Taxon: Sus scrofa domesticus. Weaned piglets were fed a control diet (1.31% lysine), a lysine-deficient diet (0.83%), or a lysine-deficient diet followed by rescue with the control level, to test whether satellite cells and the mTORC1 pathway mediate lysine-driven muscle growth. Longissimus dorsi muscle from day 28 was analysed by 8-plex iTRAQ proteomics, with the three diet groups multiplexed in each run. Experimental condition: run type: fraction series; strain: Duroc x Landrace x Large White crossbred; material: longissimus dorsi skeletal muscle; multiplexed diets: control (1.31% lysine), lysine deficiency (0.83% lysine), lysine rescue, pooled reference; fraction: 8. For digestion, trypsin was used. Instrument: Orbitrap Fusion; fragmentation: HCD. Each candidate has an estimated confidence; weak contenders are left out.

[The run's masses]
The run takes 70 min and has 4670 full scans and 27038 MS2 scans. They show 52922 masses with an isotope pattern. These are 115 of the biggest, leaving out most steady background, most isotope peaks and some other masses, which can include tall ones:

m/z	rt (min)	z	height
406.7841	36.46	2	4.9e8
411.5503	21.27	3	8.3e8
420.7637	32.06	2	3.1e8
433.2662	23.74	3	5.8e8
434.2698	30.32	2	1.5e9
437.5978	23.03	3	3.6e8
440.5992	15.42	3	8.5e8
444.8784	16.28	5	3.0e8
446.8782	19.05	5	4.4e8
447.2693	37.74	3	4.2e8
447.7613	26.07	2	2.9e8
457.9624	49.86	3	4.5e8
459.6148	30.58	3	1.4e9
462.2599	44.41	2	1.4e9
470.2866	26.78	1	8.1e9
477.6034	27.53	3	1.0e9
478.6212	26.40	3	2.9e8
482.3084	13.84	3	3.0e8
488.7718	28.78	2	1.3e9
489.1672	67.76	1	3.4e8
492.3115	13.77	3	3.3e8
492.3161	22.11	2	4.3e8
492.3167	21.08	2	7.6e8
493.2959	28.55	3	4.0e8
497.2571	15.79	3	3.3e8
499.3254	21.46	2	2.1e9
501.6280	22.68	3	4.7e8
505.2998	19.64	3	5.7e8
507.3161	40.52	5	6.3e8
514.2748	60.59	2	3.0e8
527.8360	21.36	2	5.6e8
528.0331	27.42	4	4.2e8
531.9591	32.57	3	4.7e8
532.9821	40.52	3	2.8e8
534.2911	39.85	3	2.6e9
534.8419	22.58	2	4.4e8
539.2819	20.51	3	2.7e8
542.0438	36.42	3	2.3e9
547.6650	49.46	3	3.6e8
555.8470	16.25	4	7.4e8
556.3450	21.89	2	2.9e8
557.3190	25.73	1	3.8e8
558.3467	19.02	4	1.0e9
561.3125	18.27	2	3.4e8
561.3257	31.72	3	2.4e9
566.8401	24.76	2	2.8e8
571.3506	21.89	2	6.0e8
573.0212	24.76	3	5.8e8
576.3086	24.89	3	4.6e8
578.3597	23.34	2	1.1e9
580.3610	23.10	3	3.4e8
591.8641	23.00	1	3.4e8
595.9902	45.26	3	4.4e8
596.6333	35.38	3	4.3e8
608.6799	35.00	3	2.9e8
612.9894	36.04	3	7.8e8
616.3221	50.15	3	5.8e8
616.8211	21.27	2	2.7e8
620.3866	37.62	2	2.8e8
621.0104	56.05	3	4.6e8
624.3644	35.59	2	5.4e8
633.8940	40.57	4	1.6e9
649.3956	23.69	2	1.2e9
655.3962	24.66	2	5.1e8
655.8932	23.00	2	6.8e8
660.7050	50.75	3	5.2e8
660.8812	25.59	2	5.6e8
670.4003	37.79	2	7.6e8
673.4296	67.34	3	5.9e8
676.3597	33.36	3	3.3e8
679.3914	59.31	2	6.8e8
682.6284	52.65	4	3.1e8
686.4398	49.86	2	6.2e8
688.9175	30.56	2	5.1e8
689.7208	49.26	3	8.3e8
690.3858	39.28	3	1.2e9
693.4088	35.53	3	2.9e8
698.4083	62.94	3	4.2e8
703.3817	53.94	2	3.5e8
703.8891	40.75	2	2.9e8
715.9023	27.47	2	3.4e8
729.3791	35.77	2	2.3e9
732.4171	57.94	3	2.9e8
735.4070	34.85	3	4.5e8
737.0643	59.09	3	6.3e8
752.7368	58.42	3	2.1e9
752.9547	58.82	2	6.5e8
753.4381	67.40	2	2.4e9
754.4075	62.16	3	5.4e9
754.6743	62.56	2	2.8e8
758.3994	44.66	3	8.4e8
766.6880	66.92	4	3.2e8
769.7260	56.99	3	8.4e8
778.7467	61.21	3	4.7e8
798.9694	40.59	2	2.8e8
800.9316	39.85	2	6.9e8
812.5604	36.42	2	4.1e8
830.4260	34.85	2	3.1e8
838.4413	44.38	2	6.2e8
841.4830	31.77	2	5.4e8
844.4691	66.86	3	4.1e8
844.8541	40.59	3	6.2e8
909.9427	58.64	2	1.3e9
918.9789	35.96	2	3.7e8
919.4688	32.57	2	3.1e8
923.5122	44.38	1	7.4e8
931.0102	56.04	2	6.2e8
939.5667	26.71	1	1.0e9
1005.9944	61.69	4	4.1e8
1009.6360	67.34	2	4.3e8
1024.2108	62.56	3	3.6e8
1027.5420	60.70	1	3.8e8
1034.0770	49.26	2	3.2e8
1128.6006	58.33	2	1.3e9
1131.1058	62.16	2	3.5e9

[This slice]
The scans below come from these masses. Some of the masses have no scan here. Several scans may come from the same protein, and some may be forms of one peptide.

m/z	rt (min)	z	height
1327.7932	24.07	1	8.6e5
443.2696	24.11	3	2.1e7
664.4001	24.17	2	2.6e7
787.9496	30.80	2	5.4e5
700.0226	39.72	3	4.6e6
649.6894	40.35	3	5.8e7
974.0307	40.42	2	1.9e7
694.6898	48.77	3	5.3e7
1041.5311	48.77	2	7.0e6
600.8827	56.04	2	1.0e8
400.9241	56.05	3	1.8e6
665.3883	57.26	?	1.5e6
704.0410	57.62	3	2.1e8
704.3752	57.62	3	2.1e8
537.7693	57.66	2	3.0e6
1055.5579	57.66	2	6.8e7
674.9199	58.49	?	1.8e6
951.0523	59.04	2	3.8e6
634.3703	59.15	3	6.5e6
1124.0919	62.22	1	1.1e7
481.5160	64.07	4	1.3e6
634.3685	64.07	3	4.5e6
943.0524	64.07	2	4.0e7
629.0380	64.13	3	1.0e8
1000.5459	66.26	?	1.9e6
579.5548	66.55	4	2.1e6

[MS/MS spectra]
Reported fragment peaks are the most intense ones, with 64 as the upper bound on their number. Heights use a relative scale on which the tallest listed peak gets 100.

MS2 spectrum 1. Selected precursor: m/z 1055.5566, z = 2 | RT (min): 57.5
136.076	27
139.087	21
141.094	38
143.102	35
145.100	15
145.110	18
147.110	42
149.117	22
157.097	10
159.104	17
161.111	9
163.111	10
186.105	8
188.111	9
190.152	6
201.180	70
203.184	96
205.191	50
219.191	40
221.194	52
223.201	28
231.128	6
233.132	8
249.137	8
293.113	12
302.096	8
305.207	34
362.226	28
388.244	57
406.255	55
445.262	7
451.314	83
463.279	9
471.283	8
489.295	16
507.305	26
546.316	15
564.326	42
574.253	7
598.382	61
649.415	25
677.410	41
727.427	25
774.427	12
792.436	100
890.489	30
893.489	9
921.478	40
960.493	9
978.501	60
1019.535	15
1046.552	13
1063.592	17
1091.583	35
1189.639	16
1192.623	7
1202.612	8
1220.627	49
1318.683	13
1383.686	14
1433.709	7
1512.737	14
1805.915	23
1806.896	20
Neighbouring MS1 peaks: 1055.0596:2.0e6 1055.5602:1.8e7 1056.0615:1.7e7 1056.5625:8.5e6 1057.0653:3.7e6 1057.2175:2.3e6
Peptide call: [iTRAQ8plex]-TTGLDEGLEYEFK[iTRAQ8plex]
Confidence: 0.99
Fragment ions:
imm(Y): 136.076
int EY: 293.113
int DEG: 302.096
b1: 406.255
y1: 451.314
b2-H2O: 489.295
b2: 507.305
b3-H2O: 546.316
b3: 564.326
y2: 598.382
a4: 649.415
b4: 677.410
y3: 727.427
b5-H2O: 774.427
b5: 792.436
y4: 890.489
a6: 893.489
b6: 921.478
b7-H2O: 960.493
b7: 978.501
y5: 1019.535
prec-H2O^2: 1046.552
a8: 1063.592
b8: 1091.583
y7: 1189.639
a9: 1192.623
b9-H2O: 1202.612
b9: 1220.627
y8: 1318.683
b10: 1383.686
y9: 1433.709
b11: 1512.737

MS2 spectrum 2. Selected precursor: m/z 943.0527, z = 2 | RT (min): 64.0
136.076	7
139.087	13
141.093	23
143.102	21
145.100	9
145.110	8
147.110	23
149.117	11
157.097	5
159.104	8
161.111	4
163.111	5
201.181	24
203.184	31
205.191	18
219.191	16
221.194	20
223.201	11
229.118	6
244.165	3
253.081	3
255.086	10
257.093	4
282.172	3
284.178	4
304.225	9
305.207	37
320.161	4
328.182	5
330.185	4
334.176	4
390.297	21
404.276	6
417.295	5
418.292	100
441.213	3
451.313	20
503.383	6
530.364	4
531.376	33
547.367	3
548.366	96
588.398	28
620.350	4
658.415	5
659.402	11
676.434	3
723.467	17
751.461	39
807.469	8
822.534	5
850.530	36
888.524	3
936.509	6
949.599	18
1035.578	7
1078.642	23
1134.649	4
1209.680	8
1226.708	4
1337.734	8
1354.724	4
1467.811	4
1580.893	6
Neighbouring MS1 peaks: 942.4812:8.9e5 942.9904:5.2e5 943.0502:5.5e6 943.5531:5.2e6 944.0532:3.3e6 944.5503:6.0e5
Peptide call: [iTRAQ8plex]-ILGYVVEMQPK[iTRAQ8plex]
Confidence: 0.99
Fragment ions:
imm(Y): 136.076
int VE: 229.118
int GYV: 320.161
int LGY: 334.176
a1: 390.297
b1: 418.292
y1: 451.313
a2: 503.383
b2: 531.376
y2: 548.366
b3: 588.398
y3-H2O: 658.415
y3-NH3: 659.402
y3: 676.434
a4: 723.467
b4: 751.461
y4: 807.469
a5: 822.534
b5: 850.530
y5: 936.509
b6: 949.599
y6: 1035.578
b7: 1078.642
y7: 1134.649
b8: 1209.680
b9: 1337.734
y9: 1354.724
y10: 1467.811

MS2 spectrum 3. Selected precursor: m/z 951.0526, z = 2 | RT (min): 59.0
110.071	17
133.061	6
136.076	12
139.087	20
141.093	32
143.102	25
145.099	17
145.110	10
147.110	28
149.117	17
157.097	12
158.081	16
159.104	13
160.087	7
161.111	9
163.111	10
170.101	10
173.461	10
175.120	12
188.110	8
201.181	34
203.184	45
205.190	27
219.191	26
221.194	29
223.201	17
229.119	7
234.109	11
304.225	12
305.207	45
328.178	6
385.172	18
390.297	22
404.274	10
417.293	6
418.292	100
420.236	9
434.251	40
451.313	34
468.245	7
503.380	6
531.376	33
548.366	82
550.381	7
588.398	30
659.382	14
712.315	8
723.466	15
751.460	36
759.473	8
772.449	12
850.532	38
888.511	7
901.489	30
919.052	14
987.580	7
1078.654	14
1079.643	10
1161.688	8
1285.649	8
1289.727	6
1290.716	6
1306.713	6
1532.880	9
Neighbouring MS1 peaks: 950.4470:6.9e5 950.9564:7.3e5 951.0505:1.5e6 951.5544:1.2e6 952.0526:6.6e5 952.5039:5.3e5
Against scan 2, the neutral mass is about 16.00 Da heavier. The peaks in common include that scan's b1, b2, b3, b4, b5, y1 and y2.
Peptide call: [iTRAQ8plex]-ILGYVVEM[Oxidation]QPK[iTRAQ8plex]
Confidence: 0.99
Fragment ions:
imm(Y): 136.076
a1: 390.297
b1: 418.292
y1: 451.313
y5-NH3^2: 468.245
a2: 503.380
b2: 531.376
y2: 548.366
b3: 588.398
a4: 723.466
b4: 751.460
b5: 850.532
prec-CH4SO^2: 919.052
b9-CH4SO: 1289.727
y9-CH4SO: 1306.713

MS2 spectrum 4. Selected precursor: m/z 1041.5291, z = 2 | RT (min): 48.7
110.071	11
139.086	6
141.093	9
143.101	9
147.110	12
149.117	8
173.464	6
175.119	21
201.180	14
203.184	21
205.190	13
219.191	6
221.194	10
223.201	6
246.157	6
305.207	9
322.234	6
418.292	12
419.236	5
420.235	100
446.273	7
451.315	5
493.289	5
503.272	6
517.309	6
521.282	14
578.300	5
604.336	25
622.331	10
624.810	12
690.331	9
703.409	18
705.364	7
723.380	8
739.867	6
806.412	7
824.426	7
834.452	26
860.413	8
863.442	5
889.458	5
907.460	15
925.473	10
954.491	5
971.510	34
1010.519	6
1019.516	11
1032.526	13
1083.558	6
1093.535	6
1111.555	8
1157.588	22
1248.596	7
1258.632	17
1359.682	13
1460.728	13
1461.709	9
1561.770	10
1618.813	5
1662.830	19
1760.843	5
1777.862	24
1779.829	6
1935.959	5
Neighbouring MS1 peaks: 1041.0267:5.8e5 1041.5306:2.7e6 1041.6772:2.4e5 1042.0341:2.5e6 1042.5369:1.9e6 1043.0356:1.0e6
Peptide call: [iTRAQ8plex]-DTTTTTWHMVSATVAR
Confidence: 0.99
Fragment ions:
imm(H): 110.071
y1: 175.119
y2: 246.157
b1: 420.235
y4: 446.273
a2: 493.289
b2-H2O: 503.272
y5: 517.309
b2: 521.282
y6: 604.336
b3: 622.331
b8^2: 624.810
b9^2: 690.331
y7: 703.409
b4-H2O: 705.364
b4: 723.380
b10^2: 739.867
b5-H2O: 806.412
b5: 824.426
y8: 834.452
b13-H2O^2: 860.413
b6-H2O: 907.460
b6: 925.473
b15^2: 954.491
y9: 971.510
prec-H2O^2: 1032.526
a7: 1083.558
b7-H2O: 1093.535
b7: 1111.555
y10: 1157.588
b8: 1248.596
y11: 1258.632
y12: 1359.682
y13: 1460.728
y14: 1561.770
y15: 1662.830

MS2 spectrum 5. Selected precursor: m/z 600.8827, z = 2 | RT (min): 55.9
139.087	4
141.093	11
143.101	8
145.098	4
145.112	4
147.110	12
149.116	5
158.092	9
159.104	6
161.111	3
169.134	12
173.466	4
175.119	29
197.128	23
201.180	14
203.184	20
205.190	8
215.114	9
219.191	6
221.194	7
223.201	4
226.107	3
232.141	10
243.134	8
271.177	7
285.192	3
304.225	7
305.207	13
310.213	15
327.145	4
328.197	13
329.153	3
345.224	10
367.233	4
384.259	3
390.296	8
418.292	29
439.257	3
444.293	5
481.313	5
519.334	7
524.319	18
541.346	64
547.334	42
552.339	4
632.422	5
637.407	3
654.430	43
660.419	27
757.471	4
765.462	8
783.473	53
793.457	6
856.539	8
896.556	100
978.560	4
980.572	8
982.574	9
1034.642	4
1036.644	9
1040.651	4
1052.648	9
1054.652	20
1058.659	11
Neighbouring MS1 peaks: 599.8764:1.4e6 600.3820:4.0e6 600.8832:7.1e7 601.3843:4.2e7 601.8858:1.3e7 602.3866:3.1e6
Peptide call: [iTRAQ8plex]-IEIPVIGR
Confidence: 0.99
Fragment ions:
y1-NH3: 158.092
int PV-CO: 169.134
y1: 175.119
int PV: 197.128
y2-NH3: 215.114
y2: 232.141
int EI: 243.134
y5^2: 271.177
int IPV: 310.213
y3-NH3: 328.197
y3: 345.224
int PVIG: 367.233
int EIPV: 439.257
y4: 444.293
y5-NH3: 524.319
y5: 541.346
b2: 547.334
a3: 632.422
y6-NH3: 637.407
y6: 654.430
b3: 660.419
b4: 757.471
y7-H2O: 765.462
y7: 783.473
b5: 856.539

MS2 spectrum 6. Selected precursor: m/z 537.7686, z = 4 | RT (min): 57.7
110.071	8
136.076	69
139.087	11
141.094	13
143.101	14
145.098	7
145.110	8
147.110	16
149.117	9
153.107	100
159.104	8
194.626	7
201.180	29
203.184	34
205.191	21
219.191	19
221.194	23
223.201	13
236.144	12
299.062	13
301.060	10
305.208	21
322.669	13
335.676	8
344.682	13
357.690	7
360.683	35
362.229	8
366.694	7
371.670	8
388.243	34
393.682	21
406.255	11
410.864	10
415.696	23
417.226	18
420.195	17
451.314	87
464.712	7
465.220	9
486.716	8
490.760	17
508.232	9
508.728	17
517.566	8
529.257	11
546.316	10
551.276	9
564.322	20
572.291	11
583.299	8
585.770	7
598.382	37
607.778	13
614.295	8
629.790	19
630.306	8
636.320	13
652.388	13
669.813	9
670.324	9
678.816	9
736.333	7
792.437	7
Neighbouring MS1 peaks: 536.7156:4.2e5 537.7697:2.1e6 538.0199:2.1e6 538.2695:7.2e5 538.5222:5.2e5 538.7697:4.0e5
Compared with scan 1, this peptide measures about 37.95 Da heavier. Shared peaks include that scan's b1, b3, b5, y1 and y2.
Peptide call: [iTRAQ8plex]-TTGLDEGLEYEFK[iTRAQ8plex] and a calcium ion in place of two protons (+37.947 Da), position not fixed by the fragments
Confidence: 0.90
Fragment ions:
imm(Y): 136.076
intact tag: 305.208
b1: 406.255
y1: 451.314
b3-H2O: 546.316
b3: 564.322
y2: 598.382
y8-H2O^2: 669.813
y8^2: 678.816
y9^2: 736.333
b5: 792.437

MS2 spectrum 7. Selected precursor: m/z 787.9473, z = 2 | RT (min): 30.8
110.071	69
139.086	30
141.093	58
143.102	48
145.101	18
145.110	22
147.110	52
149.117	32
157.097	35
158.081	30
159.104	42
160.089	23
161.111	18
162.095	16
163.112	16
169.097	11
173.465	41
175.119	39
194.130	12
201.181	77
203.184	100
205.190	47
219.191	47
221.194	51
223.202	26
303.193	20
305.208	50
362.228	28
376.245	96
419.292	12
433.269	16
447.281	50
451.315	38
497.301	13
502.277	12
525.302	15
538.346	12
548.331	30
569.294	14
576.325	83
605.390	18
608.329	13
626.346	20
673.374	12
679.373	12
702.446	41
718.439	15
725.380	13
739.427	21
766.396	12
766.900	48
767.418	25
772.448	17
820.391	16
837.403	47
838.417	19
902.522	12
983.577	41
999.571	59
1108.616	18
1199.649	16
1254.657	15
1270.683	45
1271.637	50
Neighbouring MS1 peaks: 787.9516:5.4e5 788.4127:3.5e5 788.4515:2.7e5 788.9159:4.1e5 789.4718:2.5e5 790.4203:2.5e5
Peptide call: [iTRAQ8plex]-AAEPP[Oxidation]SPPGK[iTRAQ8plex]
Confidence: 0.55
Close rivals: [iTRAQ8plex]-AAEPPSP[Oxidation]PGK[iTRAQ8plex] - 0.15
Too few site-determining ions to place the modification firmly.
Fragment ions (best match):
b1: 376.245
a2: 419.292
b2: 447.281
y1: 451.315
a3: 548.331
b3: 576.325
y3: 605.390
b4: 673.374
y4: 702.446
y5-NH3: 772.448
y6: 902.522
y7: 999.571
y9: 1199.649

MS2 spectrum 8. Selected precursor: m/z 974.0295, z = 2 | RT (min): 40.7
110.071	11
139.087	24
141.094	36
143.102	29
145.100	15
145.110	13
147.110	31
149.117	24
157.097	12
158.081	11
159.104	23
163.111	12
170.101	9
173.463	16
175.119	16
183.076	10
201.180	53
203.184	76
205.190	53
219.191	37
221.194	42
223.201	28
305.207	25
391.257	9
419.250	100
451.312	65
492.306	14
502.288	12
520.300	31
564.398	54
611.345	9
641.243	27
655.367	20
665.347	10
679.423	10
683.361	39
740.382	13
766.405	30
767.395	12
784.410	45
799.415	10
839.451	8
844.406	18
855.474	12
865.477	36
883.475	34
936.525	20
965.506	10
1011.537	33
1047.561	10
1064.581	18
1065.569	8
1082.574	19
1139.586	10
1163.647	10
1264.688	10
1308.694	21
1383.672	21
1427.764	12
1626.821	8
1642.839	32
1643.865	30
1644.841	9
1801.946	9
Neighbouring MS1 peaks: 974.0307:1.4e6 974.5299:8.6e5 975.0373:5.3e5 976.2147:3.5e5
Peptide call: [iTRAQ8plex]-NTYTVQAGEDLK[iTRAQ8plex]
Confidence: 0.99
Fragment ions:
a1: 391.257
b1: 419.250
y1: 451.312
a2: 492.306
b2-H2O: 502.288
b2: 520.300
y2: 564.398
a3: 655.367
b3-H2O: 665.347
y3: 679.423
b3: 683.361
b4-H2O: 766.405
b4-NH3: 767.395
b4: 784.410
y5: 865.477
b5: 883.475
y6: 936.525
prec-NH3^2: 965.506
b6: 1011.537
y7-NH3: 1047.561
y7: 1064.581
b7: 1082.574
b8: 1139.586
y8: 1163.647
y9: 1264.688
b10: 1383.672
y10: 1427.764

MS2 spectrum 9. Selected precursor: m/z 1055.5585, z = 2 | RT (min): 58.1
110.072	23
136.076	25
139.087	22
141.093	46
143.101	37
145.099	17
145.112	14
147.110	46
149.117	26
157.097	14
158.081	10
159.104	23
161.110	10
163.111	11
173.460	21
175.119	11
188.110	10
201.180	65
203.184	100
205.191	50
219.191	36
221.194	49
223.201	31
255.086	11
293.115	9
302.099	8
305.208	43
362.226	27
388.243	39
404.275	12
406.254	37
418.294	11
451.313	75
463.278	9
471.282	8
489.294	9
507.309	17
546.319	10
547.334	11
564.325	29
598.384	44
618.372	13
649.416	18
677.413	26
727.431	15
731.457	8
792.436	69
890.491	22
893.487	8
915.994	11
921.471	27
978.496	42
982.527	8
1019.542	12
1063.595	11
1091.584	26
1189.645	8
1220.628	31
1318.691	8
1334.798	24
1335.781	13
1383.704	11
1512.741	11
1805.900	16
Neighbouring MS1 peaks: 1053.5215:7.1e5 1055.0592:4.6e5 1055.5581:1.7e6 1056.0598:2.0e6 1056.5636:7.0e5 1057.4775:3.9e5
Same precursor as scan 1. Recurring here: that scan's b11, y1, y2, y3, y4, y5, y7 and y8.
Peptide call: [iTRAQ8plex]-TTGLDEGLEYEFK[iTRAQ8plex]
Confidence: 0.99
Fragment ions:
imm(Y): 136.076
int DEG: 302.099
b1: 406.254
y1: 451.313
b2-H2O: 489.294
b2: 507.309
b3-H2O: 546.319
b3: 564.325
y2: 598.384
a4: 649.416
b4: 677.413
y3: 727.431
b5: 792.436
y4: 890.491
a6: 893.487
b6: 921.471
b7: 978.496
y5: 1019.542
a8: 1063.595
b8: 1091.584
y7: 1189.645
b9: 1220.628
y8: 1318.691
b10: 1383.704
b11: 1512.741

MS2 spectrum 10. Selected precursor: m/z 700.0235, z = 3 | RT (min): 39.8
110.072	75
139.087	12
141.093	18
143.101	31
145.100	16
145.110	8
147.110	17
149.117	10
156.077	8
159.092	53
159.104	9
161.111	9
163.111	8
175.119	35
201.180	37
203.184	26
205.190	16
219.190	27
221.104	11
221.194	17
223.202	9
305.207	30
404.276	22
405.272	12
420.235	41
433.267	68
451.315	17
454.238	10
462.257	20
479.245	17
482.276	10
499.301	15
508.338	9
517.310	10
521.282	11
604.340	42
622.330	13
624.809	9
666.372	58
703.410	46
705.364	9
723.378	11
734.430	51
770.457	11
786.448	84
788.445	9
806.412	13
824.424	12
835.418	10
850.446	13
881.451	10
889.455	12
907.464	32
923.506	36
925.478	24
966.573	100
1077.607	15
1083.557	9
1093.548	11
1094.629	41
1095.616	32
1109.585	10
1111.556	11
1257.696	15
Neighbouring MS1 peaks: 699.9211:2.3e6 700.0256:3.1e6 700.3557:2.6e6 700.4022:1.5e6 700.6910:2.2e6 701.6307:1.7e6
Against scan 4, the neutral mass is about 16.01 Da heavier. Recurring here: that scan's b5, b6, b7, b8^2, y1, y5, y6 and y7. Shifted by that mass: that scan's y8 to 850.446.
Peptide call: [iTRAQ8plex]-DTTTTTWHM[Oxidation]VSATVAR
Confidence: 0.99
Fragment ions:
imm(H): 110.072
imm(W): 159.092
y1: 175.119
b1: 420.235
y5-H2O: 499.301
y5: 517.310
b2: 521.282
y6: 604.340
b3: 622.330
b8^2: 624.809
y7: 703.410
b4-H2O: 705.364
b4: 723.378
y8-CH4SO: 786.448
b5-H2O: 806.412
b5: 824.424
y8: 850.446
b6-H2O: 907.464
y9-CH4SO: 923.506
b6: 925.478
a7: 1083.557
b7-H2O: 1093.548
y10-CH4SO: 1109.585
b7: 1111.556

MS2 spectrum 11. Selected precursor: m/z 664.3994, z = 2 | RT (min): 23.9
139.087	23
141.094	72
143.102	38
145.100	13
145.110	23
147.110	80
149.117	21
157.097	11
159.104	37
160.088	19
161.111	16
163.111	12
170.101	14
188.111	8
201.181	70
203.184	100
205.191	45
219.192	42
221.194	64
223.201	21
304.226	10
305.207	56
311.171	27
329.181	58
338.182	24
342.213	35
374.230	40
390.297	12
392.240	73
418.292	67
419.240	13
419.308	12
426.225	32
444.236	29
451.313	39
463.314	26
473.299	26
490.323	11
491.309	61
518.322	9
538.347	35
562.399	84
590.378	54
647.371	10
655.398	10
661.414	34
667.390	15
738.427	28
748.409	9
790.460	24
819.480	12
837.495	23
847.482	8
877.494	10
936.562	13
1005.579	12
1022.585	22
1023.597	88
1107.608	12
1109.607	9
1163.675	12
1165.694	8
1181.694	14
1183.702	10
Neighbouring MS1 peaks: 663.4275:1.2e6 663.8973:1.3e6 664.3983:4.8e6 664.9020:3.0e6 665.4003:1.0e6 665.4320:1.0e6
Peptide call: [iTRAQ8plex]-SVVAESK[iTRAQ8plex]
Confidence: 0.99
Fragment ions:
b1: 392.240
y1: 451.313
a2: 463.314
b2-H2O: 473.299
b2: 491.309
y2: 538.347
b3: 590.378
prec-H2O^2: 655.398
b4: 661.414
y3: 667.390
y4: 738.427
b5: 790.460
y5-H2O: 819.480
y5: 837.495
b6: 877.494
y6: 936.562

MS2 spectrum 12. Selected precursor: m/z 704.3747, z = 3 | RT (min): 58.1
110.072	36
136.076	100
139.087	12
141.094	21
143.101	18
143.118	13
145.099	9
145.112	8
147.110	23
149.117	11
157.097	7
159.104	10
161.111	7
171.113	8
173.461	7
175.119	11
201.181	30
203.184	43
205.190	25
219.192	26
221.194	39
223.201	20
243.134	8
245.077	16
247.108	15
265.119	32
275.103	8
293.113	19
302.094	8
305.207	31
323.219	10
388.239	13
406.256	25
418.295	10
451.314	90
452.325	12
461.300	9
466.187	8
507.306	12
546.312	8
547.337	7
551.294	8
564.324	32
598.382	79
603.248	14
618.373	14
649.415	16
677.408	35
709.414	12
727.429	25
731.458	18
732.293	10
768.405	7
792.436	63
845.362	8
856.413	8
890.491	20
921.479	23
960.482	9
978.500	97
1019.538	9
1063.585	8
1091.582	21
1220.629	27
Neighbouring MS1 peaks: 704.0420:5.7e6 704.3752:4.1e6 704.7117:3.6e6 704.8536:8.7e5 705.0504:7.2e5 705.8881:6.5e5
Peptide call: [iTRAQ8plex]-TTGLDEGLEYEFK[iTRAQ8plex] via the M+1 peak
Confidence: 0.99
Fragment ions:
imm(Y): 136.076
int GL-CO: 143.118
int GL: 171.113
int LE: 243.134
int DE: 245.077
int EY-CO: 265.119
int EY-H2O: 275.103
int EY: 293.113
int DEG: 302.094
b1: 406.256
y1: 451.314
b2: 507.306
b3-H2O: 546.312
b3: 564.324
y2: 598.382
a4: 649.415
b4: 677.408
y3-H2O: 709.414
y3: 727.429
b5: 792.436
y4: 890.491
b6: 921.479
b7-H2O: 960.482
b7: 978.500
y5: 1019.538
a8: 1063.585
b8: 1091.582
b9: 1220.629

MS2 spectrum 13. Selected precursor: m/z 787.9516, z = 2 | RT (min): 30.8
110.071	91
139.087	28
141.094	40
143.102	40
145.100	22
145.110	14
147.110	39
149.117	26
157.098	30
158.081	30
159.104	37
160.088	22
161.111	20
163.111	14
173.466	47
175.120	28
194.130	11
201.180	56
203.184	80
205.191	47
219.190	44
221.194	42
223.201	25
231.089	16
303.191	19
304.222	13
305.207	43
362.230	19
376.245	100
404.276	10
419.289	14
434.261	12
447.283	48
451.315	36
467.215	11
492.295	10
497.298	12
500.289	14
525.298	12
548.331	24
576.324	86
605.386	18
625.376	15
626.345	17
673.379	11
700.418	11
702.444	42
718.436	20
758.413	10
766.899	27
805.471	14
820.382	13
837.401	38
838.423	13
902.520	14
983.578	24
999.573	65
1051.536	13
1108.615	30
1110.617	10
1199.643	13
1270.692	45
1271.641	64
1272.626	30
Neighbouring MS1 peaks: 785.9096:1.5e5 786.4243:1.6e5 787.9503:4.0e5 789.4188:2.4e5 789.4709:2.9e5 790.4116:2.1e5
Peptide call: [iTRAQ8plex]-AAEPPSP[Oxidation]PGK[iTRAQ8plex]
Confidence: 0.50
Close rivals: [iTRAQ8plex]-AAEPPSPP[Oxidation]GK[iTRAQ8plex] - 0.15; [iTRAQ8plex]-AAEPP[Oxidation]SPPGK[iTRAQ8plex] - 0.05
Too few site-determining ions to place the modification firmly.
Fragment ions (best match):
b1: 376.245
a2: 419.289
b2: 447.283
y1: 451.315
y7^2: 500.289
a3: 548.331
b3: 576.324
y3: 605.386
b4: 673.379
y4: 718.436
y5: 805.471
y6: 902.520
y7: 999.573
y9: 1199.643

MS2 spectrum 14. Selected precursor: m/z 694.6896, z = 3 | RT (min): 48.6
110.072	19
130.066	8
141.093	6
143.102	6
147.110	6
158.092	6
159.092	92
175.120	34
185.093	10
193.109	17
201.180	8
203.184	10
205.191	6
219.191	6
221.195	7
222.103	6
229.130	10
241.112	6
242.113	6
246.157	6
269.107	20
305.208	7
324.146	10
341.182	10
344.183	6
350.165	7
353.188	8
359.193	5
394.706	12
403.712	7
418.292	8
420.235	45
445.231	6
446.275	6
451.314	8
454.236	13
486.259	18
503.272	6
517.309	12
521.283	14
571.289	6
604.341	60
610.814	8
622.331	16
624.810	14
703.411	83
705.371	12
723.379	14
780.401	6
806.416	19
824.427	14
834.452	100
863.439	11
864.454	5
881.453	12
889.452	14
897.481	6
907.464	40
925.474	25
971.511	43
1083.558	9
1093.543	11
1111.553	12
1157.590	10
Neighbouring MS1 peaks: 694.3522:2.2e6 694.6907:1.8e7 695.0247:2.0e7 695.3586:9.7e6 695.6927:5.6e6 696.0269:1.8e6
Same neutral mass as scan 4, in a different charge state and at about the same time. Recurring here: scan 4's y2, y4, y5, y6, y7, y8, y9 and y10.
Peptide call: [iTRAQ8plex]-DTTTTTWHMVSATVAR
Confidence: 0.99
Fragment ions:
imm(H): 110.072
y1-NH3: 158.092
imm(W): 159.092
y1: 175.120
y2-NH3: 229.130
int HM-CO: 241.112
y2: 246.157
int HM: 269.107
int WH: 324.146
int VSAT: 359.193
b1: 420.235
y4: 446.275
y9^2: 486.259
b2-H2O: 503.272
y5: 517.309
b2: 521.283
y6: 604.341
b3: 622.331
b8^2: 624.810
y7: 703.411
b4-H2O: 705.371
b4: 723.379
b5-H2O: 806.416
b5: 824.427
y8: 834.452
a6: 897.481
b6-H2O: 907.464
b6: 925.474
y9: 971.511
a7: 1083.558
b7-H2O: 1093.543
b7: 1111.553
y10: 1157.590

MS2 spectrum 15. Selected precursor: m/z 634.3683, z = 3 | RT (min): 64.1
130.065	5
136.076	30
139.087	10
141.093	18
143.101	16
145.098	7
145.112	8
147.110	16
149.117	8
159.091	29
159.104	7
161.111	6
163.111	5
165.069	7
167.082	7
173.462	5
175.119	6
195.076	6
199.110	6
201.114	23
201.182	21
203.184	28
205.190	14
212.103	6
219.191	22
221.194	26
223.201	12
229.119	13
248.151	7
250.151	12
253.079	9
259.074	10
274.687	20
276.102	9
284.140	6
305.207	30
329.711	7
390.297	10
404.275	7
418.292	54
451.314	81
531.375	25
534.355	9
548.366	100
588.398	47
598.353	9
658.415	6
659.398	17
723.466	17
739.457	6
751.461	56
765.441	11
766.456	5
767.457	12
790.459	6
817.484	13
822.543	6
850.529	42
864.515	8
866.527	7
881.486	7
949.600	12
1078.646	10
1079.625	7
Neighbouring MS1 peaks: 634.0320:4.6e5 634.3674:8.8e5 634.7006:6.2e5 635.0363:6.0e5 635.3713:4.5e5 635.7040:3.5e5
Same neutral mass as scan 3, in a different charge state, but 5 min later. Shared peaks include that scan's b1, b2, b3, b4, b5, y1 and y2.
Peptide call: [iTRAQ8plex]-ILGYVVEM[Oxidation]QPK[iTRAQ8plex]
Confidence: 0.99
Fragment ions:
imm(Y): 136.076
int VE: 229.119
y2^2: 274.687
intact tag: 305.207
a1: 390.297
b1: 418.292
y1: 451.314
b2: 531.375
y2: 548.366
b3: 588.398
y3-H2O: 658.415
y3-NH3: 659.398
a4: 723.466
b4: 751.461
b5: 850.529
b6: 949.600
b7: 1078.646

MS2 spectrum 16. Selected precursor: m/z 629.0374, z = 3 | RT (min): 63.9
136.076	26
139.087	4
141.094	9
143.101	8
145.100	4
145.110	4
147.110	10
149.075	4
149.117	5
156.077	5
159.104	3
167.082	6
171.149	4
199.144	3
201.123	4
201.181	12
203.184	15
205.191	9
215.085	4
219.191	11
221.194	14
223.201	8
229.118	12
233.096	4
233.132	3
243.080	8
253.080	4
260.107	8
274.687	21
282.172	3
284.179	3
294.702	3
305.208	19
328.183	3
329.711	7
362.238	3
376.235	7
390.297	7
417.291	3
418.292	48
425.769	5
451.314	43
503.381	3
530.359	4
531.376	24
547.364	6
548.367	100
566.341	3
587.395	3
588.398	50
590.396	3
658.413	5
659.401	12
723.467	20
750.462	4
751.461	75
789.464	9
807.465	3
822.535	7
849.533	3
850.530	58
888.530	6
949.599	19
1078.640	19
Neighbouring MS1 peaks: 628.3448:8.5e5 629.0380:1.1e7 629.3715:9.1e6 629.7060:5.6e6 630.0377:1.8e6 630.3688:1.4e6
The same neutral mass as scan 2, at another charge and at about the same time. The peaks in common include scan 2's b3, b4, b5, b6, b7, y1, y2 and y4.
Peptide call: [iTRAQ8plex]-ILGYVVEMQPK[iTRAQ8plex]
Confidence: 0.99
Fragment ions:
imm(Y): 136.076
int VV-CO: 171.149
int VV: 199.144
int VE-CO: 201.123
int VE: 229.118
int MQ: 260.107
y2^2: 274.687
intact tag: 305.208
int VVE: 328.183
a1: 390.297
b1: 418.292
y1: 451.314
a2: 503.381
y2-H2O: 530.359
b2: 531.376
y2: 548.367
b3: 588.398
y3-H2O: 658.413
y3-NH3: 659.401
a4: 723.467
b4: 751.461
y4: 807.465
a5: 822.535
b5: 850.530
b6: 949.599
b7: 1078.640

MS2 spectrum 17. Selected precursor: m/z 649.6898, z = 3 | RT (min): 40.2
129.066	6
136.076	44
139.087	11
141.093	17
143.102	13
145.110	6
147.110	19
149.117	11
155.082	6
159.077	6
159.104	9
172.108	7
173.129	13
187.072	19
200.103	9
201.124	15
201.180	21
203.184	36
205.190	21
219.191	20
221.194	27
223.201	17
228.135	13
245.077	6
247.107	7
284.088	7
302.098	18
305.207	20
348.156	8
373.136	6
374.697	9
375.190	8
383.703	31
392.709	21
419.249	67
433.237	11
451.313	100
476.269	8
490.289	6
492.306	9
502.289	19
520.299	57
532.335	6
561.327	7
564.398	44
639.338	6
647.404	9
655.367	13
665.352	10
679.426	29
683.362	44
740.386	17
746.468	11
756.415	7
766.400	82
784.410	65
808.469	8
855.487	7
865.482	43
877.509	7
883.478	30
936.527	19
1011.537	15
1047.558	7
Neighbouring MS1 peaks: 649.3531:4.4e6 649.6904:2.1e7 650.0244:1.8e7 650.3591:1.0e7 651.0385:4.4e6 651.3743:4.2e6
Same neutral mass as scan 8, in a different charge state. Shared peaks include scan 8's b4, b5, b6, y1, y2, y3, y5 and y6.
Peptide call: [iTRAQ8plex]-NTYTVQAGEDLK[iTRAQ8plex]
Confidence: 0.99
Fragment ions:
int AG: 129.066
imm(Y): 136.076
int GE-CO: 159.077
int QA-CO: 172.108
int TV-CO: 173.129
int GE: 187.072
int QA: 200.103
int TV: 201.124
int VQ: 228.135
int ED: 245.077
int GED-H2O: 284.088
int GED: 302.098
int AGED: 373.136
b1: 419.249
y1: 451.313
a2: 492.306
b2-H2O: 502.289
b2: 520.299
y2: 564.398
a3: 655.367
b3-H2O: 665.352
y3: 679.426
b3: 683.362
a4: 756.415
b4-H2O: 766.400
b4: 784.410
y4: 808.469
a5: 855.487
y5: 865.482
b5: 883.478
y6: 936.527
b6: 1011.537
y7-NH3: 1047.558

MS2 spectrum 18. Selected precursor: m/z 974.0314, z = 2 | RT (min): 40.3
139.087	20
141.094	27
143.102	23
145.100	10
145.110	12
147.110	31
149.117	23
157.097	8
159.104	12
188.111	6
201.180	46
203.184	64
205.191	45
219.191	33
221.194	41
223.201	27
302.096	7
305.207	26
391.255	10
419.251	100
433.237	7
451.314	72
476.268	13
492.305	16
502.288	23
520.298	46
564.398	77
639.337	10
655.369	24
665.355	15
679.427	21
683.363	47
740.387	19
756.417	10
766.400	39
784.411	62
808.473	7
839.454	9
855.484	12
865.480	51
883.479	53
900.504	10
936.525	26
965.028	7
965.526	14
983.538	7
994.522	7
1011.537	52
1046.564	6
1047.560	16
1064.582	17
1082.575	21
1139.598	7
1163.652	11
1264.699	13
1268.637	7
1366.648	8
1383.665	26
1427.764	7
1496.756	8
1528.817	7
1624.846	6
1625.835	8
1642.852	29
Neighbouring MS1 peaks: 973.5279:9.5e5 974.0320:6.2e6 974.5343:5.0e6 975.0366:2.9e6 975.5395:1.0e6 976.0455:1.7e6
Same neutral mass as scan 17, in a different charge state and at about the same time. The peaks in common include scan 17's b5, b6, y1, y2, y3, y4, y5 and y6.
Peptide call: [iTRAQ8plex]-NTYTVQAGEDLK[iTRAQ8plex]
Confidence: 0.99
Fragment ions:
int GED: 302.096
a1: 391.255
b1: 419.251
y1: 451.314
a2: 492.305
b2-H2O: 502.288
b2: 520.298
y2: 564.398
a3: 655.369
b3-H2O: 665.355
y3: 679.427
b3: 683.363
a4: 756.417
b4-H2O: 766.400
b4: 784.411
y4: 808.473
a5: 855.484
y5: 865.480
b5: 883.479
y6: 936.525
prec-H2O^2: 965.028
prec-NH3^2: 965.526
a6: 983.538
b6: 1011.537
y7-H2O: 1046.564
y7-NH3: 1047.560
y7: 1064.582
b7: 1082.575
b8: 1139.598
y8: 1163.652
y9: 1264.699
b9: 1268.637
b10-NH3: 1366.648
b10: 1383.665
y10: 1427.764
b11: 1496.756
y11: 1528.817

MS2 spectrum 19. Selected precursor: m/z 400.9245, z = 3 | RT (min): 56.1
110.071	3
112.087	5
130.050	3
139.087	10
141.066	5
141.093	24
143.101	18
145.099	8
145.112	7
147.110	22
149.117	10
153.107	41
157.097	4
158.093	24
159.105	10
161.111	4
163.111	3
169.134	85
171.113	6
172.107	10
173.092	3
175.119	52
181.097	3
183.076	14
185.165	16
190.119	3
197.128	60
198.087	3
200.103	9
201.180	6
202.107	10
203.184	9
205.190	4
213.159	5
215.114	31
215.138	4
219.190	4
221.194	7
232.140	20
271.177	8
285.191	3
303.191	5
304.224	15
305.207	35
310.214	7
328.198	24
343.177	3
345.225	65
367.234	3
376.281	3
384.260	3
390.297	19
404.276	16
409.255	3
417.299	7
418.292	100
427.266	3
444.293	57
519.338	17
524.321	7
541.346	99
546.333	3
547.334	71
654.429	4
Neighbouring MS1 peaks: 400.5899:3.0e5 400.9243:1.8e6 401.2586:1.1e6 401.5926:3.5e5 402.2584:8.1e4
The same neutral mass as scan 5, at another charge and at about the same time. The peaks in common include scan 5's b2, y1, y2, y3, y4, y5, y5^2 and y6.
Peptide call: [iTRAQ8plex]-IEIPVIGR
Confidence: 0.99
Fragment ions:
imm(R-NH3): 112.087
y1-NH3: 158.093
int PV-CO: 169.134
int IG: 171.113
y1: 175.119
int VI-CO: 185.165
int PV: 197.128
int VI: 213.159
y2-NH3: 215.114
y2: 232.140
y5^2: 271.177
int IPV: 310.214
y3-NH3: 328.198
y3: 345.225
int PVIG: 367.234
y4-NH3: 427.266
y4: 444.293
y5-NH3: 524.321
y5: 541.346
b2: 547.334
y6: 654.429

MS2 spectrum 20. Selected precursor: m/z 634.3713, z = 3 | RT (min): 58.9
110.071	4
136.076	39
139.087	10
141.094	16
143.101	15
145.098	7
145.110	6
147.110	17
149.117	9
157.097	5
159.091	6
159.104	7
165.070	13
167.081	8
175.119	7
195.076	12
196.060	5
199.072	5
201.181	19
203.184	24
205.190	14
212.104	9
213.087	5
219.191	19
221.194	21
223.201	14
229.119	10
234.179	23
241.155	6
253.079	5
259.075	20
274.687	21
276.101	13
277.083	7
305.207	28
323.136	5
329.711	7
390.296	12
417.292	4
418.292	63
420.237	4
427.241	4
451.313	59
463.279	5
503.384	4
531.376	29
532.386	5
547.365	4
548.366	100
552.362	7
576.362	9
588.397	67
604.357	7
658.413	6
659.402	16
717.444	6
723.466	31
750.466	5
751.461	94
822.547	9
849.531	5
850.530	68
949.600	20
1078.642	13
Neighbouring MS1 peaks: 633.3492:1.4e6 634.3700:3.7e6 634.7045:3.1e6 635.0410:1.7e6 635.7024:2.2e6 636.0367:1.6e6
Same neutral mass as scan 3, at another charge and at about the same time. Shared peaks include scan 3's b1, b2, b3, b4, b5, y1 and y2.
Peptide call: [iTRAQ8plex]-ILGYVVEM[Oxidation]QPK[iTRAQ8plex]
Confidence: 0.99
Fragment ions:
imm(Y): 136.076
int VE: 229.119
int EM[Oxidation]-H2O: 259.075
y2^2: 274.687
int M[Oxidation]Q: 276.101
int EM[Oxidation]: 277.083
a1: 390.296
b1: 418.292
y1: 451.313
a2: 503.384
b2: 531.376
y2: 548.366
b3: 588.397
y3-H2O: 658.413
y3-NH3: 659.402
a4: 723.466
b4: 751.461
b5: 850.530
b6: 949.600
b7: 1078.642

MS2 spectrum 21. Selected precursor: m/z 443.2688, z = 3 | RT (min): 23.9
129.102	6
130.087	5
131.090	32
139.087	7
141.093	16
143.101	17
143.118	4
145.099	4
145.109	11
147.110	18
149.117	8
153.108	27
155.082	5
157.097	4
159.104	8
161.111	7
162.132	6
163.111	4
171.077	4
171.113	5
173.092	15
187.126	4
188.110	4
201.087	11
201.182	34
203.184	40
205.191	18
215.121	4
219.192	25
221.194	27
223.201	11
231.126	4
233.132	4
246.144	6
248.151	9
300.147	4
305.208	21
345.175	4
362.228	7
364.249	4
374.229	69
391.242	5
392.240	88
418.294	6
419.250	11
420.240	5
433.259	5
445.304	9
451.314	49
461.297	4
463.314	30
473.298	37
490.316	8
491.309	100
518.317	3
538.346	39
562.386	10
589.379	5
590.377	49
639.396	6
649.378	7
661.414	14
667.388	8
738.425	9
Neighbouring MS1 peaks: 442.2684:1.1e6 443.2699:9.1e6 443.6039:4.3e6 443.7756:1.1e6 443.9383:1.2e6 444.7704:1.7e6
Same neutral mass as scan 11, in a different charge state and at about the same time. Recurring here: scan 11's b1, b2, b3, b4, y1, y2, y3 and y4.
Peptide call: [iTRAQ8plex]-SVVAESK[iTRAQ8plex]
Confidence: 0.99
Fragment ions:
int VA-CO: 143.118
int VA: 171.113
int AE-CO: 173.092
int AE: 201.087
intact tag: 305.208
a1: 364.249
b1: 392.240
y5^2: 419.250
y1: 451.314
a2: 463.314
b2-H2O: 473.298
b2: 491.309
y2: 538.346
a3: 562.386
b3: 590.377
y3-H2O: 649.378
b4: 661.414
y3: 667.388
y4: 738.425

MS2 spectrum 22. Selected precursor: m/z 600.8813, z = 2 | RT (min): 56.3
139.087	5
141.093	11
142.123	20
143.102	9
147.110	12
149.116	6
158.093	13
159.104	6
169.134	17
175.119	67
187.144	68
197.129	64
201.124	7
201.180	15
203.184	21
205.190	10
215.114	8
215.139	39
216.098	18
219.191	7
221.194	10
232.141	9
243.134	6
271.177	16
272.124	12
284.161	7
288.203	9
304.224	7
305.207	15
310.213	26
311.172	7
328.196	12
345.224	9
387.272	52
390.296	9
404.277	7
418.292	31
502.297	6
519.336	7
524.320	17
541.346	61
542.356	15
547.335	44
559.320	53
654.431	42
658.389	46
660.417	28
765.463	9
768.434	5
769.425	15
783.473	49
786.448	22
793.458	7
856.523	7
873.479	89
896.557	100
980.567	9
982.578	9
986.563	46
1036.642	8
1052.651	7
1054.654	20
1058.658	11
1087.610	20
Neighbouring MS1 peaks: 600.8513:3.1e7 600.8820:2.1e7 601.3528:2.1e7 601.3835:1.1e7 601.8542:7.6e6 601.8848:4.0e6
Same precursor as scan 5 and at about the same time. The peaks in common include scan 5's b3, y1, y2, y3, y5, y5^2, y6 and y7.
Peptide call: [iTRAQ8plex]-IEIPVIGR
Confidence: 0.99
Fragment ions:
y1-NH3: 158.093
y1: 175.119
y2-NH3: 215.114
y2: 232.141
y5^2: 271.177
int IPV: 310.213
y3-NH3: 328.196
y3: 345.224
b1: 418.292
y5-NH3: 524.320
y5: 541.346
b2: 547.335
y6: 654.431
b3: 660.417
y7-H2O: 765.463
y7: 783.473

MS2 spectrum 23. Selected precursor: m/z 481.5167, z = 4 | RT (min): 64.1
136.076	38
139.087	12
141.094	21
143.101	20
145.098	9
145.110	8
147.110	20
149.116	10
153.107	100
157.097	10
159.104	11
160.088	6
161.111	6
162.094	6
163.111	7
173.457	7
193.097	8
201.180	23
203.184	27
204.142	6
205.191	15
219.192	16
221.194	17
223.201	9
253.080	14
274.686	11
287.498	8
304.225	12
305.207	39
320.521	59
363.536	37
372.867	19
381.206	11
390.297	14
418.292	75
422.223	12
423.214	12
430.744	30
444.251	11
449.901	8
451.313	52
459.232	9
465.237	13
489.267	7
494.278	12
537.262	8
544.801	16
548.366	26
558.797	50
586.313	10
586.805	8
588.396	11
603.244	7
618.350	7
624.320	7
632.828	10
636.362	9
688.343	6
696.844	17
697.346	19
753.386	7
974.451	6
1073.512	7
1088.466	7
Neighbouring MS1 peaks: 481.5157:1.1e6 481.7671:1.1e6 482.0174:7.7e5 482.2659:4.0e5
Relative to scan 2, the neutral mass is about 37.95 Da heavier. Recurring here: scan 2's b1, b3, y1 and y2. Shifted by that mass: that scan's y5 to 974.451, y6 to 1073.512.
Peptide call: [iTRAQ8plex]-ILGYVVEMQPK[iTRAQ8plex] with a calcium ion in place of two protons (+37.947 Da); the site is not settled
Confidence: 0.90
Fragment ions:
imm(Y): 136.076
y2^2: 274.686
intact tag: 305.207
a1: 390.297
b1: 418.292
y1: 451.313
y6^2: 537.262
y2: 548.366
b3: 588.396
y9^2: 696.844
y9^2 13C: 697.346
y10^2: 753.386
y5: 974.451
y6: 1073.512

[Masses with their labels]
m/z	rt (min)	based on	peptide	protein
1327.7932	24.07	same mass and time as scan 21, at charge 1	[iTRAQ8plex]-SVVAESK[iTRAQ8plex]	Titin (A0A480SN35)
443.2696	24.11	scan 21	[iTRAQ8plex]-SVVAESK[iTRAQ8plex]	Titin (A0A480SN35)
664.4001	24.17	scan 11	[iTRAQ8plex]-SVVAESK[iTRAQ8plex]	Titin (A0A480SN35)
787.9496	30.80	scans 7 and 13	[iTRAQ8plex]-AAEPP[Oxidation]SPPGK[iTRAQ8plex] (uncertain)	Titin (A0A480SN35), if the peptide is right
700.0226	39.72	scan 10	[iTRAQ8plex]-DTTTTTWHM[Oxidation]VSATVAR	Titin (A0A480SN35)
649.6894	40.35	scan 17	[iTRAQ8plex]-NTYTVQAGEDLK[iTRAQ8plex]	Titin (A0A480SN35)
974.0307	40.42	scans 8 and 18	[iTRAQ8plex]-NTYTVQAGEDLK[iTRAQ8plex]	Titin (A0A480SN35)
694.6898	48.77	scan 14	[iTRAQ8plex]-DTTTTTWHMVSATVAR	Titin (A0A480SN35)
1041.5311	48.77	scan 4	[iTRAQ8plex]-DTTTTTWHMVSATVAR	Titin (A0A480SN35)
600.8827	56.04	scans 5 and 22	[iTRAQ8plex]-IEIPVIGR	Titin (A0A480SN35)
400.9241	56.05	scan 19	[iTRAQ8plex]-IEIPVIGR	Titin (A0A480SN35)
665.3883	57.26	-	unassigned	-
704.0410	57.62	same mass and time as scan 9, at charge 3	[iTRAQ8plex]-TTGLDEGLEYEFK[iTRAQ8plex]	Titin (A0A480SN35)
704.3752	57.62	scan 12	[iTRAQ8plex]-TTGLDEGLEYEFK[iTRAQ8plex] via the M+1 peak	Titin (A0A480SN35)
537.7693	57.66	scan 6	[iTRAQ8plex]-TTGLDEGLEYEFK[iTRAQ8plex], carrying a calcium ion in place of two protons (+37.947 Da) at an undetermined site	Titin (A0A480SN35)
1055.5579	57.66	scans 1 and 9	[iTRAQ8plex]-TTGLDEGLEYEFK[iTRAQ8plex]	Titin (A0A480SN35)
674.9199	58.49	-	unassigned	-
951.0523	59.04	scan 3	[iTRAQ8plex]-ILGYVVEM[Oxidation]QPK[iTRAQ8plex]	Titin (A0A480SN35)
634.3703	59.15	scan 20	[iTRAQ8plex]-ILGYVVEM[Oxidation]QPK[iTRAQ8plex]	Titin (A0A480SN35)
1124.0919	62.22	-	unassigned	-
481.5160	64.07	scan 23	[iTRAQ8plex]-ILGYVVEMQPK[iTRAQ8plex] and a calcium ion in place of two protons (+37.947 Da), position not fixed by the fragments	Titin (A0A480SN35)
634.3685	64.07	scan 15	[iTRAQ8plex]-ILGYVVEM[Oxidation]QPK[iTRAQ8plex]	Titin (A0A480SN35)
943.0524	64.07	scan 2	[iTRAQ8plex]-ILGYVVEMQPK[iTRAQ8plex]	Titin (A0A480SN35)
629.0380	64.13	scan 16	[iTRAQ8plex]-ILGYVVEMQPK[iTRAQ8plex]	Titin (A0A480SN35)
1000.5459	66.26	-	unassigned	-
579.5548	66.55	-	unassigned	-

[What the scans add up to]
- Scans 1, 2, 3, 4, 5, 6, 8, 9, 10, 11, 12, 14, 15, 16, 17, 18, 19, 20, 21, 22 and 23: 6 peptides of Titin (A0A480SN35). These scans cover residues 19019-19029, 19035-19041, 19094-19113, 19221-19236 and 19341-19353 of its 28113 residues. Scans 7 and 13 may belong here too.